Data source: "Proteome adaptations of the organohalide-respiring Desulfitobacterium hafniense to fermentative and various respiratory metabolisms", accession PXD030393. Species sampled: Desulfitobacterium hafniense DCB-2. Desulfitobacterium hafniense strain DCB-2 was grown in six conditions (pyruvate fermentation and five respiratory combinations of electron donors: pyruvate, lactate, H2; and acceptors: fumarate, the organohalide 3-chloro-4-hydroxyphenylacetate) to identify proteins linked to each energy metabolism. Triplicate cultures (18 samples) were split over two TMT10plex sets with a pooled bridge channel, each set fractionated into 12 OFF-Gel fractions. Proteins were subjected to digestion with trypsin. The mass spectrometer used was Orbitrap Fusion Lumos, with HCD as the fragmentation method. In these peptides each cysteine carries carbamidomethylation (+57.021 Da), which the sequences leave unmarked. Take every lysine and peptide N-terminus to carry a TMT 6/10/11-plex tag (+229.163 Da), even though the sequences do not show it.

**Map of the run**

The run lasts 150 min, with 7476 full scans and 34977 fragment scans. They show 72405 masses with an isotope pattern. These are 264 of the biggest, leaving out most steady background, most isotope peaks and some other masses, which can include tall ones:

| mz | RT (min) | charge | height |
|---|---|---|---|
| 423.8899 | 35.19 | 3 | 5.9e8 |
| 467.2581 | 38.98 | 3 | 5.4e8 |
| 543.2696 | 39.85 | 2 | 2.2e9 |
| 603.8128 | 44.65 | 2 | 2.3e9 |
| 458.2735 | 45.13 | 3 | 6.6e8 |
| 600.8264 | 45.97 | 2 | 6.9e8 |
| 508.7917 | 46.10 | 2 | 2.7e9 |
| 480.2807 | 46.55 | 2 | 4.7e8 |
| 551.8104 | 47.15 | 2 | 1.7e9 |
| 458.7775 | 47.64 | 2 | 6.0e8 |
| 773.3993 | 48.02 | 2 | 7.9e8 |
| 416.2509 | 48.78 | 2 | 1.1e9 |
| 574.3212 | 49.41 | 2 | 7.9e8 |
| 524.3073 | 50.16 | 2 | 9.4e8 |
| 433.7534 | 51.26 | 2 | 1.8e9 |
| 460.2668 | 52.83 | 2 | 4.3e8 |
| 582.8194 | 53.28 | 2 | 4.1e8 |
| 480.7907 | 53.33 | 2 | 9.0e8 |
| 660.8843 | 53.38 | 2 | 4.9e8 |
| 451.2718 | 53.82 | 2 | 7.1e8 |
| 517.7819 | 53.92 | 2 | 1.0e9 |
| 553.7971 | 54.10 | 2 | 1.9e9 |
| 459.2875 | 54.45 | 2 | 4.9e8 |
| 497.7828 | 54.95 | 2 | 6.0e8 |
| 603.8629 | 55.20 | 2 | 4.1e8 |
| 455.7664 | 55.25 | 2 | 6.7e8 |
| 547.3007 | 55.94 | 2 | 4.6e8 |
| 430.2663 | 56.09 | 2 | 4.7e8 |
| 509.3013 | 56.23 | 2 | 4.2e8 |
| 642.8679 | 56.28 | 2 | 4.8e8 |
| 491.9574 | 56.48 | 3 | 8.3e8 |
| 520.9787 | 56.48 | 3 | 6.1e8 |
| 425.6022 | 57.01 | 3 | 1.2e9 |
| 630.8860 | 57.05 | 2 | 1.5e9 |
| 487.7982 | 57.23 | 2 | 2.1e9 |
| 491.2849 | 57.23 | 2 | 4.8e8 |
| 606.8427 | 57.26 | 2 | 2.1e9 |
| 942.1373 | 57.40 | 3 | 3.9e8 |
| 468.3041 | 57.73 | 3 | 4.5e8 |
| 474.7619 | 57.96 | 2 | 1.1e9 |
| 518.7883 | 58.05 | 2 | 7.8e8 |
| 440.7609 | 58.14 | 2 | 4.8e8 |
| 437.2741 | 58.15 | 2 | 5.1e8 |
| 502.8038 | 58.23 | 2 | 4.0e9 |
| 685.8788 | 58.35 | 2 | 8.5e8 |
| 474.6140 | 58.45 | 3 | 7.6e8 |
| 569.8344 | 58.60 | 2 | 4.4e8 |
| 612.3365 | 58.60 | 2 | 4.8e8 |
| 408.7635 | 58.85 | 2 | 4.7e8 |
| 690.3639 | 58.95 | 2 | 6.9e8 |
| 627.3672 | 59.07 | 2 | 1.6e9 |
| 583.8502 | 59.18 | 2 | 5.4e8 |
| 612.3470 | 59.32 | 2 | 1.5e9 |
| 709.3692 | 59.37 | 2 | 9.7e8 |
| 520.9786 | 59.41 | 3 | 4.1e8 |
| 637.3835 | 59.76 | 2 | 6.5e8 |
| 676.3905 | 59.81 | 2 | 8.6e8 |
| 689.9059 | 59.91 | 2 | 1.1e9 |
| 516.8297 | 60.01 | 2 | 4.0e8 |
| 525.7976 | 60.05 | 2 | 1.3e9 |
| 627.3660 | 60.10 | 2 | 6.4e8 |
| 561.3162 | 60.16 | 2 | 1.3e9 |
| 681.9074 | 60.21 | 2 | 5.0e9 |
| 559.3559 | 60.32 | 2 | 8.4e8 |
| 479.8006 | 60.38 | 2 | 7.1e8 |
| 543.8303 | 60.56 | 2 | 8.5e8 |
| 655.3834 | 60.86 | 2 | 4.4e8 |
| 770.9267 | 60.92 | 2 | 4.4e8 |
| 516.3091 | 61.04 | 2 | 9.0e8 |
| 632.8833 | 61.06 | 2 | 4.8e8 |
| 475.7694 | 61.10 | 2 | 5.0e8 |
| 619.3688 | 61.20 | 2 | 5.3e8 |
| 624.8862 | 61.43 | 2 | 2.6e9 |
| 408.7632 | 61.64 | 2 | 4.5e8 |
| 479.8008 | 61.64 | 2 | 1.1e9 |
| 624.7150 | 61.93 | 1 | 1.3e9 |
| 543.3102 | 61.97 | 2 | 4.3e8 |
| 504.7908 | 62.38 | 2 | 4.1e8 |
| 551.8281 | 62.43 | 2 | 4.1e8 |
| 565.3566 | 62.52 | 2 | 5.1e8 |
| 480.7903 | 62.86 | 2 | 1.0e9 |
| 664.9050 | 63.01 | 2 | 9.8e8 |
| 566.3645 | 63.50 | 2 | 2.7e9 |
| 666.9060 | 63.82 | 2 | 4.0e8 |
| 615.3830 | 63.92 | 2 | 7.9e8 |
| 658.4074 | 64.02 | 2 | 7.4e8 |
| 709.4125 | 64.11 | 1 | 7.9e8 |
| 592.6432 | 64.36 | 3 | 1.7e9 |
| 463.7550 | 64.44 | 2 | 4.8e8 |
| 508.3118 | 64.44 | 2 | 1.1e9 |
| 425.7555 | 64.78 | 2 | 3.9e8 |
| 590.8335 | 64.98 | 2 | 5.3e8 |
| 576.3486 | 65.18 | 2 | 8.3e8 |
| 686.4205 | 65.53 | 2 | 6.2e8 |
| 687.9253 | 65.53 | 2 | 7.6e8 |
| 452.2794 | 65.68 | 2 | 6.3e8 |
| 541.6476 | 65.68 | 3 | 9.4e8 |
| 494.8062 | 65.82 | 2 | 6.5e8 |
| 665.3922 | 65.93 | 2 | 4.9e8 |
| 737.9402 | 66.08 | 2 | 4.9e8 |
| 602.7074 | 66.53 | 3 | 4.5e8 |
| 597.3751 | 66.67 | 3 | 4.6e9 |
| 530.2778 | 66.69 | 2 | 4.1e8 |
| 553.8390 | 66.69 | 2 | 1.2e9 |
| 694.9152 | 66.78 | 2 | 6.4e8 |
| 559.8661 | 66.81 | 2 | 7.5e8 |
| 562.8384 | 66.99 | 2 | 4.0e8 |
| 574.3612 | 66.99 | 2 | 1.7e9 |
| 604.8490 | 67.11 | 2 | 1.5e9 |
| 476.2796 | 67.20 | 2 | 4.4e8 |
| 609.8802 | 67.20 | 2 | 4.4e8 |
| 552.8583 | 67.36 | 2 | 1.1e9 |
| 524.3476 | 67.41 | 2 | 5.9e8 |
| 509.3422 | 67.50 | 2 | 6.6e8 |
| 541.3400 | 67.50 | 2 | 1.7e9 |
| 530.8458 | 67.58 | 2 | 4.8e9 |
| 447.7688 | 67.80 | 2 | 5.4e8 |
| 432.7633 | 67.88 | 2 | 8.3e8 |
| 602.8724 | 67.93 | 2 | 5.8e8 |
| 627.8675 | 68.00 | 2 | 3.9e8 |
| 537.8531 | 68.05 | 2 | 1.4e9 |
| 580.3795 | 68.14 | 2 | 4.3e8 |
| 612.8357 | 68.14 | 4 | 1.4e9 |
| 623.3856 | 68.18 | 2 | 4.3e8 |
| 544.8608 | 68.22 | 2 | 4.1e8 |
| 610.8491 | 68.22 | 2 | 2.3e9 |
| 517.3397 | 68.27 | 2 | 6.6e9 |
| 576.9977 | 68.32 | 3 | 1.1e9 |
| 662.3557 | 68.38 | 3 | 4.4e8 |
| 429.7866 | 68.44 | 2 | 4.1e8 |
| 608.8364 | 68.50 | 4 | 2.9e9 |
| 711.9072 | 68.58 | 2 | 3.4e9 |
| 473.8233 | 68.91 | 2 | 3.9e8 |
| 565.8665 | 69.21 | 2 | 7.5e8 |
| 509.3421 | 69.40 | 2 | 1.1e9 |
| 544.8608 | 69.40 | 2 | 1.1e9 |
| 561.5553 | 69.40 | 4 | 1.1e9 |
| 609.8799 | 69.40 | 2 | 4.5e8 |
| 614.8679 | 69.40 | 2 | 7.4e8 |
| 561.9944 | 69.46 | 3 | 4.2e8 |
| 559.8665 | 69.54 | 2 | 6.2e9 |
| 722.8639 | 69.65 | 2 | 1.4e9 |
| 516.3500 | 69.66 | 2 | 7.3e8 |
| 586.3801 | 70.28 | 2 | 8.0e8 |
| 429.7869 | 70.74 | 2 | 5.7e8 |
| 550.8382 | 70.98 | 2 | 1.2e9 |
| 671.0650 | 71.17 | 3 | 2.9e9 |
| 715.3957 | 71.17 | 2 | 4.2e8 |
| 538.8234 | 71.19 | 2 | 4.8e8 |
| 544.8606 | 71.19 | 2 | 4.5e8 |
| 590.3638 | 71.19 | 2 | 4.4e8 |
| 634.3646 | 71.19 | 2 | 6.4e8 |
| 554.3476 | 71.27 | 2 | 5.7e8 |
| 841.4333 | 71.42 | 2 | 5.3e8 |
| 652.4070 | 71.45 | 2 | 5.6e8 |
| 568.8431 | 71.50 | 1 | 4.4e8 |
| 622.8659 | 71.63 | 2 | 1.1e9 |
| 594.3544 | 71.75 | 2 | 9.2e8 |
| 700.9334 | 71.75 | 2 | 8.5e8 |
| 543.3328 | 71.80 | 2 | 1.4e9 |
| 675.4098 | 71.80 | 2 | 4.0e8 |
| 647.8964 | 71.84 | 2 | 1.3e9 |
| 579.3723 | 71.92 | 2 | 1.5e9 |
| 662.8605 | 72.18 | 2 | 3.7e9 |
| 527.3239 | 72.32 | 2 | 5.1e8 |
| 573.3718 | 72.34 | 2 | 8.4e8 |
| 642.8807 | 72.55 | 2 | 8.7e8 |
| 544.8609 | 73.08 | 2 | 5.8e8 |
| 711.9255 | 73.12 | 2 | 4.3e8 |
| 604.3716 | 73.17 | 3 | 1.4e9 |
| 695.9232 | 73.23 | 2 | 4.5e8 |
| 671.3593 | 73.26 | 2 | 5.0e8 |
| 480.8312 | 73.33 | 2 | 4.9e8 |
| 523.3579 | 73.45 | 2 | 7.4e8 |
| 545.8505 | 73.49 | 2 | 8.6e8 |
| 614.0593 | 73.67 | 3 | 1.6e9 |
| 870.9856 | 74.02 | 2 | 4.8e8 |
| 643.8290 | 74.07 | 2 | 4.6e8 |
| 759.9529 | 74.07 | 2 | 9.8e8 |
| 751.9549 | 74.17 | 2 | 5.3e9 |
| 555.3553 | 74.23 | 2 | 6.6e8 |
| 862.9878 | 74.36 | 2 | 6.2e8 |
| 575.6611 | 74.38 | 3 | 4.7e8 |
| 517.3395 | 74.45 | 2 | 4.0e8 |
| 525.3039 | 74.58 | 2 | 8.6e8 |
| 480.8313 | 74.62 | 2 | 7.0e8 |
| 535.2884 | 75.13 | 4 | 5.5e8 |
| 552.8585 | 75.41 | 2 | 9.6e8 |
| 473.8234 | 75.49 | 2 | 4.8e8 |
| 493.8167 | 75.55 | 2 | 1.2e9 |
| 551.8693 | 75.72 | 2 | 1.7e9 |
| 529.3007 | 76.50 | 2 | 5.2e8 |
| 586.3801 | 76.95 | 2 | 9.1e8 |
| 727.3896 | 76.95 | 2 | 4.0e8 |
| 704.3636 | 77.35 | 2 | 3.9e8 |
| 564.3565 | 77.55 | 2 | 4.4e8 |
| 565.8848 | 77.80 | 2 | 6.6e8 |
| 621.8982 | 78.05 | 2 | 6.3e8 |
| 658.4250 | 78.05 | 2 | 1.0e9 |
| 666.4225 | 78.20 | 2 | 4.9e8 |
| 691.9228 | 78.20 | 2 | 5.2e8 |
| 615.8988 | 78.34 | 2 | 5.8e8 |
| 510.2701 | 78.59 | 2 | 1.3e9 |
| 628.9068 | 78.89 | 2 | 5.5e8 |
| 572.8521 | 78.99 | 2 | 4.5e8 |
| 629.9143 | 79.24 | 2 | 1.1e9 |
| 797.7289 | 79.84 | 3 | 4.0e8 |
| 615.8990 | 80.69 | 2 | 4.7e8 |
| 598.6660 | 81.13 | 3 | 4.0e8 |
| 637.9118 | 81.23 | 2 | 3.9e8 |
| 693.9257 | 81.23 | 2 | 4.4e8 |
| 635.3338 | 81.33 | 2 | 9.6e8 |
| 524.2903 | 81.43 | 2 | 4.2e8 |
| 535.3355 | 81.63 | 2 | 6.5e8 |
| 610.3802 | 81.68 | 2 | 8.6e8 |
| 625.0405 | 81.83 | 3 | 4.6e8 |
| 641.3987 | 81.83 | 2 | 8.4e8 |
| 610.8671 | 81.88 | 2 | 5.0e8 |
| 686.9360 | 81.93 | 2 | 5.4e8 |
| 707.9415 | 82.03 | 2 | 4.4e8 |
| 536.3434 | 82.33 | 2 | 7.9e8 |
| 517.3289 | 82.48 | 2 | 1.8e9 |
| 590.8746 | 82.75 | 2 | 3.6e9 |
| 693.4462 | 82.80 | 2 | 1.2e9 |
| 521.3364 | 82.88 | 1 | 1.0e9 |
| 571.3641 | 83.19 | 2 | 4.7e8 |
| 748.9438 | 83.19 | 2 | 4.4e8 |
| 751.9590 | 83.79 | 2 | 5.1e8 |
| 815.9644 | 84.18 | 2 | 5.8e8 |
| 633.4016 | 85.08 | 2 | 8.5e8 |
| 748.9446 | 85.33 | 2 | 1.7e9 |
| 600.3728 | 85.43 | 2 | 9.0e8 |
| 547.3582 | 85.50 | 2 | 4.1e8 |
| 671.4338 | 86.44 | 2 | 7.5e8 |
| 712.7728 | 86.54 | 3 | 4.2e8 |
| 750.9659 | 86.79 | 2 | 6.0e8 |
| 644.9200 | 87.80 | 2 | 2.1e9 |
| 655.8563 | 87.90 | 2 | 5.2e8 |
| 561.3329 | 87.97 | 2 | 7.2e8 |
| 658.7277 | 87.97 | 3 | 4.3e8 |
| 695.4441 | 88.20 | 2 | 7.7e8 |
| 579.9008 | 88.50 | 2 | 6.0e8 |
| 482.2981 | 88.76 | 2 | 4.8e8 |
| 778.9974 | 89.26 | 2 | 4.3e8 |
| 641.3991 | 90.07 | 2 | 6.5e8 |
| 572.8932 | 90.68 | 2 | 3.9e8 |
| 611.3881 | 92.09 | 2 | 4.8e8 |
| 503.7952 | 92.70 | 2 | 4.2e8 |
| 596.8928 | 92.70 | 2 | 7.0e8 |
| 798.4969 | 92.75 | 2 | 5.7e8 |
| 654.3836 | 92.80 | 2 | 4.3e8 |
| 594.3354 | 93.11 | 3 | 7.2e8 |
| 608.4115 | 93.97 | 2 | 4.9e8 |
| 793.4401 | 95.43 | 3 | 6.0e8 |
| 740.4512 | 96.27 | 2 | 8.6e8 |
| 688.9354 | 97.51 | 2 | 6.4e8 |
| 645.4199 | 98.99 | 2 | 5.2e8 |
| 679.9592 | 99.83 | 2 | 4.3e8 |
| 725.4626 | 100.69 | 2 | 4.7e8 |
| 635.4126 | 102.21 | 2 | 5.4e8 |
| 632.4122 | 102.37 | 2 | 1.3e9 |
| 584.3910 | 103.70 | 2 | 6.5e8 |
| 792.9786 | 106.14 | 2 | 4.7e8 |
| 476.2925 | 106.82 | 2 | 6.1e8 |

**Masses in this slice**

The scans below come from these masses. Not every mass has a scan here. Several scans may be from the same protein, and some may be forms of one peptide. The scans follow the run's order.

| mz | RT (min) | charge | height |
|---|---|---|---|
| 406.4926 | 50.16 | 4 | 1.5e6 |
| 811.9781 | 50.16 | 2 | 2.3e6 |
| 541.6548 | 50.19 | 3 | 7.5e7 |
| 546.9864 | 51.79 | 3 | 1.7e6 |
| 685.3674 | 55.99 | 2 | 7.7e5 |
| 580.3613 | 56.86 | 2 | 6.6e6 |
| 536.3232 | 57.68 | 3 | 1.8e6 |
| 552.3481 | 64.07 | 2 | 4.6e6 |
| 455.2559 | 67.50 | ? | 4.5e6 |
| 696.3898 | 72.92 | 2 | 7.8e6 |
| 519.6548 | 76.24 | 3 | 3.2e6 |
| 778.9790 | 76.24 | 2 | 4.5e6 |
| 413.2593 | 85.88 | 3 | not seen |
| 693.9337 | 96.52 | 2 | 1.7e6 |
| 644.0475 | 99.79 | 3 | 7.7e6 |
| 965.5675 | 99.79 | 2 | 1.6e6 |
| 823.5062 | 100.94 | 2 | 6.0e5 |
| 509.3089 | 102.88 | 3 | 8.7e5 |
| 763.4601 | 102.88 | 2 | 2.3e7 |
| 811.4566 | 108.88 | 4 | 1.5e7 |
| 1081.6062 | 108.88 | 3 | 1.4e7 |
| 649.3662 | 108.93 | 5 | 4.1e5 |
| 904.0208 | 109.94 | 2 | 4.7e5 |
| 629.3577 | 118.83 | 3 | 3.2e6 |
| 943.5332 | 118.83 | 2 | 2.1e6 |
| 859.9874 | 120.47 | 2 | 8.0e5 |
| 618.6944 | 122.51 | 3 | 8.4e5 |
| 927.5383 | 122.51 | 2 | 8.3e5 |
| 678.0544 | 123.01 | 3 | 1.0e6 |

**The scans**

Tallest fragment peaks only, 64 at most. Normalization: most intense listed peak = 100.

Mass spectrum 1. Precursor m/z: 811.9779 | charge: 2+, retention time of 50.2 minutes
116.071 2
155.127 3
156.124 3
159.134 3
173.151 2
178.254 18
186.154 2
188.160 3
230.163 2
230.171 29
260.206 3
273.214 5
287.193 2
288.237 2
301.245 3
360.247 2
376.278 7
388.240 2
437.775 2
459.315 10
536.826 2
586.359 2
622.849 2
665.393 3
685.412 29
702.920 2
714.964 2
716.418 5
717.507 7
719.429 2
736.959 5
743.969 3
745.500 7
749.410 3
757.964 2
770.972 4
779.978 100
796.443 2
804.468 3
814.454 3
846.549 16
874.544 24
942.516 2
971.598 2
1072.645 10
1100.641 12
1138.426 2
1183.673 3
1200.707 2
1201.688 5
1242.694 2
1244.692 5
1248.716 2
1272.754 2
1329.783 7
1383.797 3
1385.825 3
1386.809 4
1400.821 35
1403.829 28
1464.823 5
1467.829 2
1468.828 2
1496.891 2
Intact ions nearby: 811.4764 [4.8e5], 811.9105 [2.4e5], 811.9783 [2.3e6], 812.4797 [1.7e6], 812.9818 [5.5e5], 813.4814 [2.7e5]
ID: GTKEPEM[Oxidation]K - 90%
Source protein: L-lactate permease (Dhaf_3406, B8FPJ2)
Ion assignments: parent-64^2 779.978; tag ion 230.171; y4-64 685.412; b4 874.544; a4 846.549; b6 1100.641; y2-64 459.315; a6 1072.645; a3 717.507; b3 745.500; y1 376.278; y5-64 814.454; b7-64 1183.673; y4 749.410; a2 360.247; b2 388.240; b1 287.193; b4^2 437.775; y7-64 1272.754; b5 971.598

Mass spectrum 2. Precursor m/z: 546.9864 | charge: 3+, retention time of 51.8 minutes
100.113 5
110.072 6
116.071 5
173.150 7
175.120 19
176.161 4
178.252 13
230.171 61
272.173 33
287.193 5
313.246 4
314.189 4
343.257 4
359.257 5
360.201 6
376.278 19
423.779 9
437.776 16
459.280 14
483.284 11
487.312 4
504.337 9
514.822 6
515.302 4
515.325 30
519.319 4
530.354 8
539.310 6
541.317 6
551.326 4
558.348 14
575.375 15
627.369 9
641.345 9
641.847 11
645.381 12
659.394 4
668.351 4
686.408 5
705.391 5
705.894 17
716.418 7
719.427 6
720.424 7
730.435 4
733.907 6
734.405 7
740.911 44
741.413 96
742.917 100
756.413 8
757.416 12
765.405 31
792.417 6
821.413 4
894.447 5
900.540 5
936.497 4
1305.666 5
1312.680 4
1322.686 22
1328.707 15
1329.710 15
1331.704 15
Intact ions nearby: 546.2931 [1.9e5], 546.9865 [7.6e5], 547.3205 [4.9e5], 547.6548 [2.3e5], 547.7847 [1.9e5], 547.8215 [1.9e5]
ID: GTKEPEM[Dioxidation]K - 40%
Source protein: L-lactate permease (Dhaf_3406, B8FPJ2), if the peptide is right
Ion assignments: tag ion 230.171; y4 765.405; y1 376.278; b4^2 437.776; y2 539.310; y5 894.447; b1 287.193; y3 668.351

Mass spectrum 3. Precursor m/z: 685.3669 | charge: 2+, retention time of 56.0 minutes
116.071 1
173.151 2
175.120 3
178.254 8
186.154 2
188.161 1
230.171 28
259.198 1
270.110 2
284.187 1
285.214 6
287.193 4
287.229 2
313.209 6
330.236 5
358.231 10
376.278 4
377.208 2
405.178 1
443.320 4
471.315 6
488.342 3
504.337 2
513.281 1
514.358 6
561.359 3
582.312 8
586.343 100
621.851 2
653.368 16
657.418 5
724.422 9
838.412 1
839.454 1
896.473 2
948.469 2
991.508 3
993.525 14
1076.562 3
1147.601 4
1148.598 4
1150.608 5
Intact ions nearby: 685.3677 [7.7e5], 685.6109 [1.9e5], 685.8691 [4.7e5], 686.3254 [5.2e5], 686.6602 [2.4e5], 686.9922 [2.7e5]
ID: M[Oxidation]PGDYGQK - 90%
Source protein: 1,4-alpha-glucan branching enzyme GlgB (glgB, Q24VW3)
Ion assignments: tag ion 230.171; parent-64^2 653.368; y7 993.525; y4 724.422; b4-64 582.312; y1 376.278; y3 561.359; y6 896.473; b1 377.208; y2 504.337; y5 839.454

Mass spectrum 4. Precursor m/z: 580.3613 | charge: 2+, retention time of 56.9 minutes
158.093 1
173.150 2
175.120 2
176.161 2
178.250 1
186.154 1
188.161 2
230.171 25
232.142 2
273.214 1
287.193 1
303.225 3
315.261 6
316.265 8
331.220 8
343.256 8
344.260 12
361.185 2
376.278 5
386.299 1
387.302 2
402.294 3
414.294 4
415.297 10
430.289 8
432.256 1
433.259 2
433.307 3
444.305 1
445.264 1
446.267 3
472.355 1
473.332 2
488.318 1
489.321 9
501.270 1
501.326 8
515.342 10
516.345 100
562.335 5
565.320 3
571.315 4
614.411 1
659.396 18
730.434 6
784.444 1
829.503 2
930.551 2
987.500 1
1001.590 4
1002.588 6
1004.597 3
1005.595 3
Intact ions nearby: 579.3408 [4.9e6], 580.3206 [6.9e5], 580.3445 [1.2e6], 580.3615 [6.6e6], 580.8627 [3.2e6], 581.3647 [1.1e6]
ID: TVAPGEK - 98%
Source protein: Alanine--glyoxylate transaminase (Dhaf_4850, B8G0A9)
Ion assignments: tag ion 230.171; y4 659.396; b2 430.289; b1 331.220; b3 501.326; y5 730.434; y1 376.278; a1 303.225; a2 402.294; y6 829.503; a3 473.332; b6 784.444

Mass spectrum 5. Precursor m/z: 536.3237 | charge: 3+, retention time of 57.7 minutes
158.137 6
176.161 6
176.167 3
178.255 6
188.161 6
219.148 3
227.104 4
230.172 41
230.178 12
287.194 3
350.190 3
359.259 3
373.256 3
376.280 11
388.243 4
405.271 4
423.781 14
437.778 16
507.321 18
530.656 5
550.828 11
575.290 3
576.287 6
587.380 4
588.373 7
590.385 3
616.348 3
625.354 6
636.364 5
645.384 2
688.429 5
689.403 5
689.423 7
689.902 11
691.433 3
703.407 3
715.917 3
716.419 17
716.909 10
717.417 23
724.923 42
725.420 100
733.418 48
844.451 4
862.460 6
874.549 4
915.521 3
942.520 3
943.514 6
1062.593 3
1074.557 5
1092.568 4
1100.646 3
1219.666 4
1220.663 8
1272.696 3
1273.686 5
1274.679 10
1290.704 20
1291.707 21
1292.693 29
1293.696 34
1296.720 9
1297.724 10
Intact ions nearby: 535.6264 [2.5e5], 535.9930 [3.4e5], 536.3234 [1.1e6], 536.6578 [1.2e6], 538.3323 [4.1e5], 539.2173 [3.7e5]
Against scan 1, the neutral mass is about 15.99 Da lighter. The peaks in common include that scan's b1, b2, b4, b4^2, b6 and y1. Moved by the same mass: that scan's y4 to 733.418.
ID: GTKEPEMK - 99%
Source protein: L-lactate permease (Dhaf_3406, B8FPJ2)
Ion assignments: y4 733.418; tag ion 230.172; y2 507.321; b4^2 437.778; y1 376.280; b6^2 550.828; y5 862.460; y3 636.364; b4 874.549; b2 388.243; y5-18 844.451; b7^2 616.348; b3^2 373.256; b1 287.194; b6 1100.646

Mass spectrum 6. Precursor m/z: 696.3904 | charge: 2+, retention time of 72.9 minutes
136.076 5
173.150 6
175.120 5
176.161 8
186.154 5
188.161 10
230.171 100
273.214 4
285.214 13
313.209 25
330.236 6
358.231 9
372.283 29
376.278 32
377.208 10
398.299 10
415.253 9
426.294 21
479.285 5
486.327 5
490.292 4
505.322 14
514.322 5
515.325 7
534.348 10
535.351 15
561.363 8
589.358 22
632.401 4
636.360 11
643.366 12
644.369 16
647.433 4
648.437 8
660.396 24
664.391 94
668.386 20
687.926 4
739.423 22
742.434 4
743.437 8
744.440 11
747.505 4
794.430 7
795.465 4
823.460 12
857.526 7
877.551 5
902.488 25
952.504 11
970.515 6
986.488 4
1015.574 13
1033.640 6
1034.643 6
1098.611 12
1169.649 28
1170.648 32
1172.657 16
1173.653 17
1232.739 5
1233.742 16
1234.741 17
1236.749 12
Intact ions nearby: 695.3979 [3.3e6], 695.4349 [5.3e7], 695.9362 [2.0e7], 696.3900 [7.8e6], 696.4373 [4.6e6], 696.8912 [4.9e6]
ID: M[Oxidation]IYAYEK - 99%
Source protein: Alanine--glyoxylate transaminase (Dhaf_4850, B8G0A9)
Ion assignments: tag ion 230.171; parent-64^2 664.391; y1 376.278; y5 902.488; b4-64 660.396; b3-64 589.358; y4 739.423; b2-64 426.294; y3 668.386; y2 505.322; y6 1015.574; b5-64 823.460; b6-64 952.504; b1 377.208; Y immonium 136.076; b2 490.292

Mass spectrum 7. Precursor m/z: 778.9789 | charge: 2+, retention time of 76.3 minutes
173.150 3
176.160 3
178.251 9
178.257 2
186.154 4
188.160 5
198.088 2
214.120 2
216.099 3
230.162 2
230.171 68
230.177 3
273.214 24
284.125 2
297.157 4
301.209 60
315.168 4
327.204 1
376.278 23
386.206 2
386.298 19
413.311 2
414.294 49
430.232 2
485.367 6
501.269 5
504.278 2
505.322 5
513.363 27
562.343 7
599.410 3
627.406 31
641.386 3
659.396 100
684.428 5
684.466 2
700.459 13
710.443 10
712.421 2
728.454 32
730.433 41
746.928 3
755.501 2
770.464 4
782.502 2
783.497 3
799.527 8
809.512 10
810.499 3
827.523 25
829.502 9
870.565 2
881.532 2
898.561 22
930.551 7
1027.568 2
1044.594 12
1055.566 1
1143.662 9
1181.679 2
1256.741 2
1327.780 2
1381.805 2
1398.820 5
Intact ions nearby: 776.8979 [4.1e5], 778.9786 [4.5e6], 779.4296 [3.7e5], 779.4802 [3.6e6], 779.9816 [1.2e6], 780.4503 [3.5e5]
Against scan 4, the neutral mass is about 397.24 Da heavier. The peaks in common include that scan's y1, y4, y5 and y6. Moved by the same mass: that scan's b1 to 728.454 (b5 here), b2 to 827.523 (b6 here), b3 to 898.561 (b7 here), b6 to 1181.679 (b10 here).
ID: AIVNTVAPGEK - 99%
Source protein: Alanine--glyoxylate transaminase (Dhaf_4850, B8G0A9)
Ion assignments: y4 659.396; tag ion 230.171; b1 301.209; b2 414.294; y5 730.433; b5 728.454; b4 627.406; b3 513.363; b6 827.523; a1 273.214; y1 376.278; b7 898.561; a2 386.298; a5 700.459; y8 1044.594; b5-18 710.443; b6-18 809.512; y6 829.502; y9 1143.662; a6 799.527; y7 930.551; y3 562.343; a3 485.367; y2 505.322; int. VNT 315.168; int. VNT-18 297.157; parent-17^2 770.464; int. NT 216.099; b6-17 810.499; a4 599.410; y4-18 641.386; int. PGE 284.125; b7-17 881.532; int. NTVA 386.206; y8-17 1027.568; b10 1181.679; int. VN 214.120; y5-18 712.421; int. NT-18 198.088; a7 870.565; y10 1256.741; int. IVN 327.204

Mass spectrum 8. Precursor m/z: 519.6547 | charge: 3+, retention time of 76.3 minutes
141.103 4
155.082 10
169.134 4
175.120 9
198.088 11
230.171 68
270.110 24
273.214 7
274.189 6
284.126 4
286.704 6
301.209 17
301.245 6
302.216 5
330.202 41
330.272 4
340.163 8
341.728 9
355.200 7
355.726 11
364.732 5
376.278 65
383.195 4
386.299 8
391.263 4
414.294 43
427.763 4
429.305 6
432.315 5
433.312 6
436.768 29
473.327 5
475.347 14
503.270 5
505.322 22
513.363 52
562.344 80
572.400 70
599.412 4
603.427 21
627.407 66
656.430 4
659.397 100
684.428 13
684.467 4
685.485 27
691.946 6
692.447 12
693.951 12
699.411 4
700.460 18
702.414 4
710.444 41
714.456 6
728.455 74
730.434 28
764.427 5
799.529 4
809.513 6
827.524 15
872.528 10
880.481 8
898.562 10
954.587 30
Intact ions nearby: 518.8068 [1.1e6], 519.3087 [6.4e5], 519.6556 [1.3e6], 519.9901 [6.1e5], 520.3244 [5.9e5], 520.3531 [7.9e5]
Same neutral mass as scan 7, at another charge and at about the same time. Shared peaks include that scan's b5, b6, b7, y1, y2, y3, y4 and y5.
ID: AIVNTVAPGEK - 99%
Source protein: Alanine--glyoxylate transaminase (Dhaf_4850, B8G0A9)
Ion assignments: y4 659.397; y3 562.344; b5 728.455; tag ion 230.171; b4 627.407; y1 376.278; b3 513.363; b2 414.294; y4^2 330.202; b5-18 710.444; y5 730.434; y2 505.322; a5 700.460; b1 301.209; b6 827.524; int. PG 155.082; b7 898.562; a2 386.299; a1 273.214; b6-18 809.513; a4 599.412; a6 799.529; int. PGE 284.126

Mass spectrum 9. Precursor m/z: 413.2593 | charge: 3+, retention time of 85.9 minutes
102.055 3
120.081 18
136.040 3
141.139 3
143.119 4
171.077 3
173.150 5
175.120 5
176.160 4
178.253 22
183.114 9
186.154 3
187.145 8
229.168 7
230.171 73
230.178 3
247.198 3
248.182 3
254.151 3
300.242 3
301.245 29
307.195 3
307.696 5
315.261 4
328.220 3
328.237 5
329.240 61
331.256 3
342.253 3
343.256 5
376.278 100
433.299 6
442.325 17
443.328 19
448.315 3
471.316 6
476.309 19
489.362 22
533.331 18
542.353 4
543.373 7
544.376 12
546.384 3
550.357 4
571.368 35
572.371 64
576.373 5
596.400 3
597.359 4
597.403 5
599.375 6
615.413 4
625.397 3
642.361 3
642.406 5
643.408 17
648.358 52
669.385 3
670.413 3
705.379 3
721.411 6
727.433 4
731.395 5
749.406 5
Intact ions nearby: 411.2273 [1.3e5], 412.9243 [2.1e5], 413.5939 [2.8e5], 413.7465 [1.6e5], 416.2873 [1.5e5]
ID: VFGDTLK - 98%
Source protein: L-lactate permease (Dhaf_3406, B8FPJ2)
Ion assignments: y1 376.278; tag ion 230.171; b1 329.240; b4 648.358; a1 301.245; y2 489.362; b2 476.309; b3 533.331; F immonium 120.081; a5 721.411; b5 749.406; b5-18 731.395; a2 448.315

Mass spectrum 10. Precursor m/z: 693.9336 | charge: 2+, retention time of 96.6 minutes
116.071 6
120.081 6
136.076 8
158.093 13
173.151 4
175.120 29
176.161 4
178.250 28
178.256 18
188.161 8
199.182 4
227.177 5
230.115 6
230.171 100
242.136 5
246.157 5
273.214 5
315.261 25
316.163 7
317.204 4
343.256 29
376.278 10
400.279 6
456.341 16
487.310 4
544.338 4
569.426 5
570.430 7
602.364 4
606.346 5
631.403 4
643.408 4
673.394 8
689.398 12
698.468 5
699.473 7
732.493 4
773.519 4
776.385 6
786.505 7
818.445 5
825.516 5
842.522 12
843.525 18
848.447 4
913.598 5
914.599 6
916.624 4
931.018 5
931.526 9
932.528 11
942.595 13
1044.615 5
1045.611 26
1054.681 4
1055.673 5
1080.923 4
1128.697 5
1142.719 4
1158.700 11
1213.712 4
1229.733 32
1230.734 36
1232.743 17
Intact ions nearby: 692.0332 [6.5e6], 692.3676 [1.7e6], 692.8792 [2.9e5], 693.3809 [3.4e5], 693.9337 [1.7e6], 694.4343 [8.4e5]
ID: ILLESGVISAR - 99%
Source protein: Transcriptional regulator, ArsR family (Dhaf_3114, B8G076)
Ion assignments: tag ion 230.171; b1 343.256; y1 175.120; a1 315.261; b2 456.341; y1-17 158.093; y7 689.398; b6 842.522; y9 isotope 932.528; y9 931.526; y3-17 316.163; b4 698.468; y8 818.445; y2 246.157; b3 569.426; y10 1044.615; y6 602.364; b8 1054.681

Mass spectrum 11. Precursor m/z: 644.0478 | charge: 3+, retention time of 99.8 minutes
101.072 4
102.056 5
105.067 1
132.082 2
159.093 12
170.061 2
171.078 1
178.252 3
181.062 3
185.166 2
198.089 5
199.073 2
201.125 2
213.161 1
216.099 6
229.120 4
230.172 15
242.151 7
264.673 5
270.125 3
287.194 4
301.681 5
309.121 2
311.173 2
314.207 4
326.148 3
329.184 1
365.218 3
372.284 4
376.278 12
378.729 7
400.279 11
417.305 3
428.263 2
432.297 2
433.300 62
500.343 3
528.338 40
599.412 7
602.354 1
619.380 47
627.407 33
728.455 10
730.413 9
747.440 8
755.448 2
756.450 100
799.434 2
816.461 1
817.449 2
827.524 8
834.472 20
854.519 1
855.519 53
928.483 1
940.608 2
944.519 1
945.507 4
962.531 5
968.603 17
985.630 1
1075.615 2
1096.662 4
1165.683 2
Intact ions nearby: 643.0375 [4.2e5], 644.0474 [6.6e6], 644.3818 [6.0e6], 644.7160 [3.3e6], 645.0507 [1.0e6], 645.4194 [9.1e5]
ID: GIQVEVLQSQWGK - 99%
Source protein: Alanine--glyoxylate transaminase (Dhaf_4850, B8G0A9)
Ion assignments: b5 756.450; y2 433.300; b6 855.519; y3 619.380; b3 528.338; b4 627.407; y5 834.472; b7 968.603; tag ion 230.172; W immonium 159.093; y1 376.278; b2 400.279; a5 728.455; y4-17 730.413; y4 747.440; a6 827.524; a4 599.412; int. IQ 242.151; int. QS 216.099; y6 962.531; E immonium 102.056; int. QS-18 198.089; y3-17^2 301.681; a2 372.284; Q immonium 101.072; y6-17 945.507; int. VE 229.120; b8 1096.662; b1 287.194; a3 500.343; int. VL-28 185.166; a7 940.608; y7 1075.615; int. LQS-18 311.173; y5-17 817.449; int. VE-28 201.125; b9-18 1165.683; y5-18 816.461; int. VL 213.161; y6-18 944.519; int. LQS 329.184; y3-17 602.354

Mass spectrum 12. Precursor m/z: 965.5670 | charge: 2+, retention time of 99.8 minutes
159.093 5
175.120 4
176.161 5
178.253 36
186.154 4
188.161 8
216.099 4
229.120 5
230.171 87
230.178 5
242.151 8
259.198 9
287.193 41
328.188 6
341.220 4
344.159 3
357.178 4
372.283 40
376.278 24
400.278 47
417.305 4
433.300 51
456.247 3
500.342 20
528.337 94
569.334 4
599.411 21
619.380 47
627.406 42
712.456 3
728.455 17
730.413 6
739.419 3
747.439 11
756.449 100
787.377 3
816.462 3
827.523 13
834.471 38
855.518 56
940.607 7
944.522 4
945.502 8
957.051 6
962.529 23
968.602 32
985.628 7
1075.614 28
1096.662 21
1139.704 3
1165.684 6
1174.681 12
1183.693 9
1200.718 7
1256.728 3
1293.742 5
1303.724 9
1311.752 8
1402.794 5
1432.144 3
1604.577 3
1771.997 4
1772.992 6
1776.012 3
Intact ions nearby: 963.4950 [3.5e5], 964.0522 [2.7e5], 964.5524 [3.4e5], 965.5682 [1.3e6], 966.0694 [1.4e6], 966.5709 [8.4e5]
The same neutral mass as scan 11, in a different charge state and at about the same time. The peaks in common include scan 11's b8, y1, y2, y3, y4, y5, y6 and y7.
ID: GIQVEVLQSQWGK - 99%
Source protein: Alanine--glyoxylate transaminase (Dhaf_4850, B8G0A9)
Ion assignments: b5 756.449; b3 528.337; tag ion 230.171; b6 855.518; y2 433.300; b2 400.278; y3 619.380; b4 627.406; b1 287.193; a2 372.283; y5 834.471; b7 968.602; y7 1075.614; y1 376.278; y6 962.529; a4 599.411; b8 1096.662; a3 500.342; a5 728.455; a6 827.523; y8 1174.681; y4 747.439; y9 1303.724; a1 259.198; b9 1183.693; int. IQ 242.151; y6-17 945.502; b10 1311.752; a7 940.607; b9-18 1165.684; y4-17 730.413; parent-17^2 957.051; int. VEV 328.188; y10 1402.794; int. VE 229.120; W immonium 159.093; b10-18 1293.742; int. QVE 357.178; int. IQV 341.220; y6-18 944.522; int. QS 216.099; int. QVEV 456.247; b5-17 739.419; int. QSQ 344.159; y5-18 816.462

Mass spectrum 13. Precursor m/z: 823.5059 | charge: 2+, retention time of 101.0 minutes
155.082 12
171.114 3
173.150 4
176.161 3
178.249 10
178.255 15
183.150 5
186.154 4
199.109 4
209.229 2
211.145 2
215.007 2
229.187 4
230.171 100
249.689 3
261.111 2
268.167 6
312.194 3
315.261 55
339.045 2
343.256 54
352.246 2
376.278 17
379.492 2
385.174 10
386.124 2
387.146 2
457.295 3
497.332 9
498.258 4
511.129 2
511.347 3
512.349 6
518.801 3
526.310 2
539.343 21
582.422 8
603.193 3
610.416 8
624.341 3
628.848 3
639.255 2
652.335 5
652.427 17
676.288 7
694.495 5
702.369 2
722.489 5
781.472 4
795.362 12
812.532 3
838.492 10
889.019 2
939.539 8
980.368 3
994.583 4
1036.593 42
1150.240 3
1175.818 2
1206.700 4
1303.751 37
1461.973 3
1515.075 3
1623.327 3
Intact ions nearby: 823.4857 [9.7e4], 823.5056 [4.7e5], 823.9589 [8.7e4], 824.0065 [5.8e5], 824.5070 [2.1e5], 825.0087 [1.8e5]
ID: IPGLPTGEIYK - 99%
Source protein: 1,4-alpha-glucan branching enzyme GlgB (glgB, Q24VW3)
Ion assignments: tag ion 230.171; a1 315.261; b1 343.256; y7 1036.593; y10 1303.751; y2 539.343; y3 652.427; y1 376.278; int. PG 155.082; int. PTGE 385.174; y5 838.492; b3 497.332; a4 582.422; b4 610.416; y6 939.539; int. PGL 268.167; int. LP-28 183.150; y9 1206.700; b8 994.583; int. PTGEI 498.258; y4 781.472; int. PT 199.109; y7^2 518.801; int. LPT 312.194; int. GL 171.114; int. LP 211.145

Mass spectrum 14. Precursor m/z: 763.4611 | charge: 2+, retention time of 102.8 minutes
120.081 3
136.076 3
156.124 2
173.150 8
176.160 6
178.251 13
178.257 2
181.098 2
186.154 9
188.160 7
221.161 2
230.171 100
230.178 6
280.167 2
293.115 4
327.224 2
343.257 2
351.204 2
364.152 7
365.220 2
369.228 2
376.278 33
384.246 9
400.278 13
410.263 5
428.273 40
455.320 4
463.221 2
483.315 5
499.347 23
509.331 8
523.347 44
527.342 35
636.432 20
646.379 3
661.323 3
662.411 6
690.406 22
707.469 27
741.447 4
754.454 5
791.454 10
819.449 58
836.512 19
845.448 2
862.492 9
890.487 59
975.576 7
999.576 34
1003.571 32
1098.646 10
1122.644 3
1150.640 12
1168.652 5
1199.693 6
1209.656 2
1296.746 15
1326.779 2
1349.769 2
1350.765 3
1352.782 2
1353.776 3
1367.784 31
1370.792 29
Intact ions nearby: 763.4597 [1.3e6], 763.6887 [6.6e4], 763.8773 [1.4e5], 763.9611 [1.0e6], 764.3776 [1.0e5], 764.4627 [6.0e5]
ID: PTVYEAIFK - 99%
Source protein: L-lactate permease (Dhaf_3406, B8FPJ2)
Ion assignments: tag ion 230.171; b6 890.487; b5 819.449; y2 523.347; b2 428.273; b3 527.342; y6 999.576; y1 376.278; b7 1003.571; y4 707.469; a3 499.347; b4 690.406; y3 636.432; y5 836.512; a2 400.278; b8 1150.640; a5 791.454; y7 1098.646; a6 862.492; b3-18 509.331; int. YEA 364.152; a7 975.576; a4 662.411; y8 1199.693; parent-18^2 754.454; b2-18 410.263; int. YE 293.115; Y immonium 136.076; a8 1122.644; F immonium 120.081; b1 327.224; int. VYEA 463.221

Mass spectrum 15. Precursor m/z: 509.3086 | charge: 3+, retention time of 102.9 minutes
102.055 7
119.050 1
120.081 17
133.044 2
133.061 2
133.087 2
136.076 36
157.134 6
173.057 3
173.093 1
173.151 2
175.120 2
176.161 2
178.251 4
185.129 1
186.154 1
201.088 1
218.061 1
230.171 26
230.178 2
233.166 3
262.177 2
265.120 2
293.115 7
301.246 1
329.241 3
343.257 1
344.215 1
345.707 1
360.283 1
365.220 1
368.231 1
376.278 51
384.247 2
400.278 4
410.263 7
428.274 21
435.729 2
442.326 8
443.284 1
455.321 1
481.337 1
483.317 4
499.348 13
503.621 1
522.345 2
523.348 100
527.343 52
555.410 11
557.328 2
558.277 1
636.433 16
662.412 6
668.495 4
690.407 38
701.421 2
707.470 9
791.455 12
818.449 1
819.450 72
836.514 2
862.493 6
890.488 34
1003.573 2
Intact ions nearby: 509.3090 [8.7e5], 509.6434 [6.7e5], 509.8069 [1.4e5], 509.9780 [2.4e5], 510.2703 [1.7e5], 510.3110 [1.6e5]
Same neutral mass as scan 14, at another charge and at about the same time. The peaks in common include scan 14's b5, b6, b7, y1, y2, y3, y4 and y5.
ID: PTVYEAIFK - 99%
Source protein: L-lactate permease (Dhaf_3406, B8FPJ2)
Ion assignments: y2 523.348; b5 819.450; b3 527.343; y1 376.278; b4 690.407; Y immonium 136.076; b6 890.488; tag ion 230.171; b2 428.274; F immonium 120.081; y3 636.433; a3 499.348; a5 791.455; y4 707.470; E immonium 102.055; int. YE 293.115; b2-18 410.263; a6 862.493; int. AI-28 157.134; a4 662.412; a2 400.278; int. YE-28 265.120; b7 1003.573; y2^2 262.177; y5 836.514; int. EA 201.088; int. AI 185.129; int. EA-28 173.093

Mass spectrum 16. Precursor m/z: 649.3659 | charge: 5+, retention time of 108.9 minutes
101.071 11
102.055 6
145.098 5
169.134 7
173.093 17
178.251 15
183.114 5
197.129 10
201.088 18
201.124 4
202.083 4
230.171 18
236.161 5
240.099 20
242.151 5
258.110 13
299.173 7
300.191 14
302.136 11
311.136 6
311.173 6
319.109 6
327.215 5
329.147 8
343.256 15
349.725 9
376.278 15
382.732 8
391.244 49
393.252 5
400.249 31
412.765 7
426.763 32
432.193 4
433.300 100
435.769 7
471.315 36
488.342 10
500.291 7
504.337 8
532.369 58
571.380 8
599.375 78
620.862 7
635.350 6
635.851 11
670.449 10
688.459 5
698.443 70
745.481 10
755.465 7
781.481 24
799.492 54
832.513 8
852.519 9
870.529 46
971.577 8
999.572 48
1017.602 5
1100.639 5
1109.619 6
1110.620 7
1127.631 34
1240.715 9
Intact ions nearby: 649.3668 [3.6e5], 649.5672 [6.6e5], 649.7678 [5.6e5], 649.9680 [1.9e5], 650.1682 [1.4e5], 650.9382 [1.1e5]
ID: LQQVTAEQLGM[Oxidation]NPVLTVAANSSGGVVGK - 99%
Source protein: L-lactate permease (Dhaf_3406, B8FPJ2)
Ion assignments: y2 433.300; b3 599.375; b4 698.443; y3 532.369; b5 799.492; b7 999.572; b6 870.529; b2 471.315; b8 1127.631; b5-18 781.481; int. EQ-18 240.099; tag ion 230.171; int. AE 201.088; int. TA 173.093; b1 343.256; y1 376.278; int. EQ 258.110; int. TAE 302.136; Q immonium 101.071; int. PV 197.129; y6 745.481; a4 670.449; b6-18 852.519; b9 1240.715; int. AEQ 329.147; a3 571.380; y7 832.513; a7 971.577; int. PV-28 169.134; b8-18 isotope 1110.620; int. QLG 299.173; b8-18 1109.619; int. AEQ-18 311.136; E immonium 102.055; int. NPV 311.173; int. GM[Oxidation]N 319.109; y5 688.459; int. TA-28 145.098; int. QL 242.151; int. VT-18 183.114; int. LGM[Oxidation]N 432.193; int. NS 202.083; int. VT 201.124

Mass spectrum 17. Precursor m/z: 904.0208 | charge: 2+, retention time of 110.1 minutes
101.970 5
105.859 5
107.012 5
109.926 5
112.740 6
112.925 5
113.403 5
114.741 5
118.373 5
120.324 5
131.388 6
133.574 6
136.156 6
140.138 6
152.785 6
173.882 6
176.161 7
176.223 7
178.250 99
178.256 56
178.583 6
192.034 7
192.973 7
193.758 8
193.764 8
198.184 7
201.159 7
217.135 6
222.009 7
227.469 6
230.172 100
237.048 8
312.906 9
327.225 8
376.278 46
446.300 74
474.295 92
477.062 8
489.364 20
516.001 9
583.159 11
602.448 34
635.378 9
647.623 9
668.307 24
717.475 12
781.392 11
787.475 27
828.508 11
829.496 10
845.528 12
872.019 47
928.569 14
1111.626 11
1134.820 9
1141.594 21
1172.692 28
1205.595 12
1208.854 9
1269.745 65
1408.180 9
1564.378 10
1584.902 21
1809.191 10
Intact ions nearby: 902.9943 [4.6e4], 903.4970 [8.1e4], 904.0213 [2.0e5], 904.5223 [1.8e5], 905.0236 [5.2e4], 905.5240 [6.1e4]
ID: PFPPFM[Oxidation]QDLIK - 85%; alternatively PFP[Oxidation]PFMQDLIK - 5%; alternatively PFPP[Oxidation]FMQDLIK - 5%
Localization is not certain.
Source protein: 3-isopropylmalate dehydratase small subunit (leuD, B8FUA0)
Ion assignments (first sequence): tag ion 230.172; b2 474.295; a2 446.300; y9-64 1269.745; parent-64^2 872.019; y1 376.278; y3 602.448; y8-64 1172.692; b8-64 1141.594; y2 489.364; y6-64 928.569; y4 717.475; y5 845.528; b8 1205.595; y5-17 828.508; b1 327.225

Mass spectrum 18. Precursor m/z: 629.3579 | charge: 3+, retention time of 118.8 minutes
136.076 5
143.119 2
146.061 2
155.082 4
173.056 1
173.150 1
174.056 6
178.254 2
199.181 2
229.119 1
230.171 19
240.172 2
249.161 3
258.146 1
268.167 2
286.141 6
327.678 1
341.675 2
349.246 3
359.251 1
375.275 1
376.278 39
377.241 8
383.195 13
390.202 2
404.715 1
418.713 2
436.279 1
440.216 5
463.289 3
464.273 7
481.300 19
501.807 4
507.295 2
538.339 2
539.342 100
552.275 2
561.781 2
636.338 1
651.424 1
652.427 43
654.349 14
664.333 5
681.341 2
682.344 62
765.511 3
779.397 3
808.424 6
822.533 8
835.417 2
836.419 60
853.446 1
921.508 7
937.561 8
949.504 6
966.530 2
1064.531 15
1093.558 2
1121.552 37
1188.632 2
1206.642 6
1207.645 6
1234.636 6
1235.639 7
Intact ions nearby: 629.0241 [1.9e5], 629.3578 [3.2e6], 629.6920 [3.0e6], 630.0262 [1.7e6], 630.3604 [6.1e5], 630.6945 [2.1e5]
ID: FSW[Dioxidation]PGLDGLIYK - 90%
Source protein: L-lactate permease (Dhaf_3406, B8FPJ2)
Ion assignments: y2 539.342; b3 682.344; b5 836.419; y3 652.427; y1 376.278; b8 1121.552; tag ion 230.171; b7 1064.531; a3 654.349; int. PGLD 383.195; y5 822.533; y6 937.561; b1 377.241; b2 464.273; b9 isotope 1235.639; a6 921.508; a5 808.424; a9 isotope 1207.645; b9 1234.636; a9 1206.642; b6 949.504; int. GLD 286.141; int. PGLDG 440.216; b3-18 664.333; Y immonium 136.076; int. PG 155.082; y4 765.511; a1 349.246; b4 779.397; int. PGL 268.167; a8 1093.558; a2 436.279; y1-17 359.251; int. LD 229.119; int. DG 173.056

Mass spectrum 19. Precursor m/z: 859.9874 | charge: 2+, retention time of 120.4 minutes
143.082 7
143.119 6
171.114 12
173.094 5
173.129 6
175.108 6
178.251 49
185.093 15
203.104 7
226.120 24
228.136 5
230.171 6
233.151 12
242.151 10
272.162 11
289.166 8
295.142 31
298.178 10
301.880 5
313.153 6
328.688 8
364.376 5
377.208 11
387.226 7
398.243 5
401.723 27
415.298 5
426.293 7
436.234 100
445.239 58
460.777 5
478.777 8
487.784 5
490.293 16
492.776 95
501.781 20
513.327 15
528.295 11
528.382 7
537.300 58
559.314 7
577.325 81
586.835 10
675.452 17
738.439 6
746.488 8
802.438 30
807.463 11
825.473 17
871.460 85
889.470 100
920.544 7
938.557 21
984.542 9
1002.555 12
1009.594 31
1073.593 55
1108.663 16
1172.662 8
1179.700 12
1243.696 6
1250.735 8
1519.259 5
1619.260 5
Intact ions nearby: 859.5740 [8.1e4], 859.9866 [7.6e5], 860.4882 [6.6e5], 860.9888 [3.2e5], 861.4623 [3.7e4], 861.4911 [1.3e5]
ID: M[Oxidation]ISPQSIAVAAATTL - 99%
Source protein: L-lactate permease (Dhaf_3406, B8FPJ2)
Ion assignments: b6 889.470; b6-18 871.460; b3 577.325; b8 1073.593; b8-64 1009.594; int. SPQ-18 295.142; b5 802.438; b7-64 938.557; b6-64 825.473; b9-64 1108.663; b2 490.293; b3-64 513.327; b10-64 1179.700; y2 233.151; b7 1002.555; int. SIA 272.162; b1 377.208; int. AVA 242.151; int. ISP 298.178; b7-18 984.542; b11-64 1250.735; b9 1172.662; b2-64 426.293; y4-18 387.226; b3-18 559.314; int. SPQ 313.153; tag ion 230.171; b5-64 738.439; b10 1243.696

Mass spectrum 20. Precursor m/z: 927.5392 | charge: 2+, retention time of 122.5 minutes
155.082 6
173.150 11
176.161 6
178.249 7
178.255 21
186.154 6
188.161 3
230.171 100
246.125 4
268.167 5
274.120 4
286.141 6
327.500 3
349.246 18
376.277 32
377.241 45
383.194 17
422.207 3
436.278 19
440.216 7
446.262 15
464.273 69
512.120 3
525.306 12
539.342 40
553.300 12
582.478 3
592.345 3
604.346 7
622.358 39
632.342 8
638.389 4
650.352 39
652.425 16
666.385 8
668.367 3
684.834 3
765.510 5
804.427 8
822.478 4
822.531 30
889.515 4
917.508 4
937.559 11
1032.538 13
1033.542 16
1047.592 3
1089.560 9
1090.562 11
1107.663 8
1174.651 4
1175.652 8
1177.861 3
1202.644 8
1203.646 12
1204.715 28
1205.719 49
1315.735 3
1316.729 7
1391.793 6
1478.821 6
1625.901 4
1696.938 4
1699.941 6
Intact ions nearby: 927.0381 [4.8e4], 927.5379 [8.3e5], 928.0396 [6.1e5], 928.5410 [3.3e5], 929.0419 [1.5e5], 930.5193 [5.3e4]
Against scan 18, this peptide measures about 31.99 Da lighter. The peaks in common include scan 18's b1, b2, y1, y2, y3, y4, y5 and y6. Moved by the same mass: scan 18's b3 to 650.352, b5 to 804.427, b6 to 917.508, b7 to 1032.538, b8 to 1089.560.
ID: FSWPGLDGLIYK - 99%
Source protein: L-lactate permease (Dhaf_3406, B8FPJ2)
Ion assignments: tag ion 230.171; b2 464.273; b1 377.241; y2 539.342; b3 650.352; a3 622.358; y1 376.277; y5 822.531; y9 1204.715; a2 436.278; a1 349.246; int. PGLD 383.194; y3 652.425; b7 isotope 1033.542; b2-18 446.262; b7 1032.538; int. PGLDGL 553.300; b8 isotope 1090.562; y6 937.559; b8 1089.560; b5 804.427; y8 1107.663; b3-18 632.342; b9 1202.644; int. PGLDG 440.216; int. PG 155.082; int. GLD 286.141; y4 765.510; int. PGL 268.167; a6 889.515; a9 1174.651; int. SW 274.120; int. SW-28 246.125; b6 917.508; b10 1315.735

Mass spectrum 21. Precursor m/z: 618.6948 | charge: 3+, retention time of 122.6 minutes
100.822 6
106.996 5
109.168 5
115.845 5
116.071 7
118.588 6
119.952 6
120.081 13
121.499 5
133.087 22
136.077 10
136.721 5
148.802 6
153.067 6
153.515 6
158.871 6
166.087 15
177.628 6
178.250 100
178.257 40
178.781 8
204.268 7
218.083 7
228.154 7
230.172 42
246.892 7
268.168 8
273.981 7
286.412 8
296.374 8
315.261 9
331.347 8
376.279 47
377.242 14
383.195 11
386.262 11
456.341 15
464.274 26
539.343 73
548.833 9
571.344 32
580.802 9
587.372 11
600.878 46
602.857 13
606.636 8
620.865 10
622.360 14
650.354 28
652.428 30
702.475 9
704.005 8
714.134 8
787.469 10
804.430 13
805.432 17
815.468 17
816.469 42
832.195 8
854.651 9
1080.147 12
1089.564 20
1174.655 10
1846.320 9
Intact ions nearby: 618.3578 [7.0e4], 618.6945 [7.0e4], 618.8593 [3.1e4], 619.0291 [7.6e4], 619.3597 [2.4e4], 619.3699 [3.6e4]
The same neutral mass as scan 20, at another charge and at about the same time. Shared peaks include scan 20's b1, b2, b3, b5, b8, y1, y2 and y3.
ID: FSWPGLDGLIYK - 99%
Source protein: L-lactate permease (Dhaf_3406, B8FPJ2)
Ion assignments: y2 539.343; y1 376.279; tag ion 230.172; y3 652.428; b3 650.354; b2 464.274; b8 1089.564; a3 622.360; b1 377.242; b5 804.430; F immonium 120.081; int. PGLD 383.195; Y immonium 136.077; int. PGL 268.168

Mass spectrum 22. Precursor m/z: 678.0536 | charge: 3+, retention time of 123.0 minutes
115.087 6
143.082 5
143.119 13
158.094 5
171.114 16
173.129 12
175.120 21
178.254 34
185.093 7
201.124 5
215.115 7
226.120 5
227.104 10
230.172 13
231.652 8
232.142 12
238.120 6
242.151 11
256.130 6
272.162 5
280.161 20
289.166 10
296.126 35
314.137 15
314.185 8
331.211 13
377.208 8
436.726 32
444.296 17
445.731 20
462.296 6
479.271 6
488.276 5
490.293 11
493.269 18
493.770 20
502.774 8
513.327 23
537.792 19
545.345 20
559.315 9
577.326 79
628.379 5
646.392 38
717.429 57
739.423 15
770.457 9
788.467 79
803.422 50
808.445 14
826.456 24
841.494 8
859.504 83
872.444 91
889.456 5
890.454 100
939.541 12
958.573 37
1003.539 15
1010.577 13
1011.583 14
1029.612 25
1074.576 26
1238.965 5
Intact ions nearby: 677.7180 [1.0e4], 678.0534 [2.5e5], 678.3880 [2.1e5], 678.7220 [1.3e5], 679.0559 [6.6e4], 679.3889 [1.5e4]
Relative to scan 19, the neutral mass is about 313.18 Da heavier. The peaks in common include scan 19's b1, b2 and b3.
ID: M[Oxidation]ISPQ[Deamidated]SIAVAAATTLVGR - 98%
Source protein: L-lactate permease (Dhaf_3406, B8FPJ2)
Ion assignments: b6 890.454; b6-18 872.444; y9 859.504; b3 577.326; y8 788.467; y7 717.429; b5 803.422; y6 646.392; y10 958.573; int. SPQ[Deamidated]-18 296.126; b8 1074.576; y11 1029.612; b6-64 826.456; b3-64 513.327; y1 175.120; y5 545.345; y4 444.296; int. AV 171.114; int. SPQ[Deamidated] 314.137; b5-64 739.423; b7 1003.539; b8-64 isotope 1011.583; b8-64 1010.577; y3 331.211; int. AV-28 143.119; tag ion 230.172; y2 232.142; b7-64 939.541; int. IS-28 173.129; int. AVA 242.151; b2 490.293; int. PQ[Deamidated] 227.104; b3-18 559.315; y8-18 770.457; y3-17 314.185; b1 377.208; y9-18 841.494; int. SP 185.093; y2-17 215.115; int. AA-28 115.087; a2 462.296; int. IS 201.124; int. AA 143.082; int. SIA 272.162; y1-17 158.094; y6-18 628.379

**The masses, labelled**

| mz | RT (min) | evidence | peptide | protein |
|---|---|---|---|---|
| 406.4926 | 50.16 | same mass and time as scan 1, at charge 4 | GTKEPEM[Oxidation]K | L-lactate permease (B8FPJ2) |
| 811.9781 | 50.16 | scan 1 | GTKEPEM[Oxidation]K | L-lactate permease (B8FPJ2) |
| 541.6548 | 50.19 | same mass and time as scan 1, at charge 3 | GTKEPEM[Oxidation]K | L-lactate permease (B8FPJ2) |
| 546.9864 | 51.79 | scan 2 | GTKEPEM[Dioxidation]K (only a guess) | L-lactate permease (B8FPJ2), if the peptide is right |
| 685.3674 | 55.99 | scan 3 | M[Oxidation]PGDYGQK | glgB |
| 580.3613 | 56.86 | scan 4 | TVAPGEK | Alanine--glyoxylate transaminase (B8G0A9) |
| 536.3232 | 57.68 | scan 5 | GTKEPEMK | L-lactate permease (B8FPJ2) |
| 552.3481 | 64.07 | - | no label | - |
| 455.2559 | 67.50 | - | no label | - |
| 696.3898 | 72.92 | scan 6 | M[Oxidation]IYAYEK | Alanine--glyoxylate transaminase (B8G0A9) |
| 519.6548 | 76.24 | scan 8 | AIVNTVAPGEK | Alanine--glyoxylate transaminase (B8G0A9) |
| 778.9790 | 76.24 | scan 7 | AIVNTVAPGEK | Alanine--glyoxylate transaminase (B8G0A9) |
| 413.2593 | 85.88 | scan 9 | VFGDTLK | L-lactate permease (B8FPJ2) |
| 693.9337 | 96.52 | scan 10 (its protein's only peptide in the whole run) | ILLESGVISAR | Transcriptional regulator, ArsR family (B8G076) (rests on one peptide) |
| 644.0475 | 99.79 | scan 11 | GIQVEVLQSQWGK | Alanine--glyoxylate transaminase (B8G0A9) |
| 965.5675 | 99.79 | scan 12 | GIQVEVLQSQWGK | Alanine--glyoxylate transaminase (B8G0A9) |
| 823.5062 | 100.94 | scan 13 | IPGLPTGEIYK | glgB |
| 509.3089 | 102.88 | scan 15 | PTVYEAIFK | L-lactate permease (B8FPJ2) |
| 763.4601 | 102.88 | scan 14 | PTVYEAIFK | L-lactate permease (B8FPJ2) |
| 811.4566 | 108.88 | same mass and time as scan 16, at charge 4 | LQQVTAEQLGM[Oxidation]NPVLTVAANSSGGVVGK | L-lactate permease (B8FPJ2) |
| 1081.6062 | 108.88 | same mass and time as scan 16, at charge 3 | LQQVTAEQLGM[Oxidation]NPVLTVAANSSGGVVGK | L-lactate permease (B8FPJ2) |
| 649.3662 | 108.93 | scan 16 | LQQVTAEQLGM[Oxidation]NPVLTVAANSSGGVVGK | L-lactate permease (B8FPJ2) |
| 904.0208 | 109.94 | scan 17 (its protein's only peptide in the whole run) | PFPPFM[Oxidation]QDLIK (site uncertain) | leuD (rests on one peptide) |
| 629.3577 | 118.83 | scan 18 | FSW[Dioxidation]PGLDGLIYK | L-lactate permease (B8FPJ2) |
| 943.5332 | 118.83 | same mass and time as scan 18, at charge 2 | FSW[Dioxidation]PGLDGLIYK | L-lactate permease (B8FPJ2) |
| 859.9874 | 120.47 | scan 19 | M[Oxidation]ISPQSIAVAAATTL | L-lactate permease (B8FPJ2) |
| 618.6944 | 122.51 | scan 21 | FSWPGLDGLIYK | L-lactate permease (B8FPJ2) |
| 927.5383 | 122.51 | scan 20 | FSWPGLDGLIYK | L-lactate permease (B8FPJ2) |
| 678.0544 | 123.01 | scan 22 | M[Oxidation]ISPQ[Deamidated]SIAVAAATTLVGR | L-lactate permease (B8FPJ2) |

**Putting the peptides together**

- Scans 1, 5, 9, 14, 15, 16, 18, 19, 20, 21 and 22: 7 peptides of L-lactate permease (Dhaf_3406, B8FPJ2). These scans cover residues 282-289, 332-343, 351-359, 391-397 and 464-509 of its 554 residues. Scan 2 may belong here too.
- Scans 3 and 13: 2 peptides of 1,4-alpha-glucan branching enzyme GlgB (glgB, Q24VW3). These scans cover residues 86-96 and 444-451 of its 632 residues.
- Scans 4, 6, 7, 8, 11 and 12: 4 peptides of Alanine--glyoxylate transaminase (Dhaf_4850, B8G0A9). These scans cover residues 70-80, 101-113 and 251-257 of its 390 residues.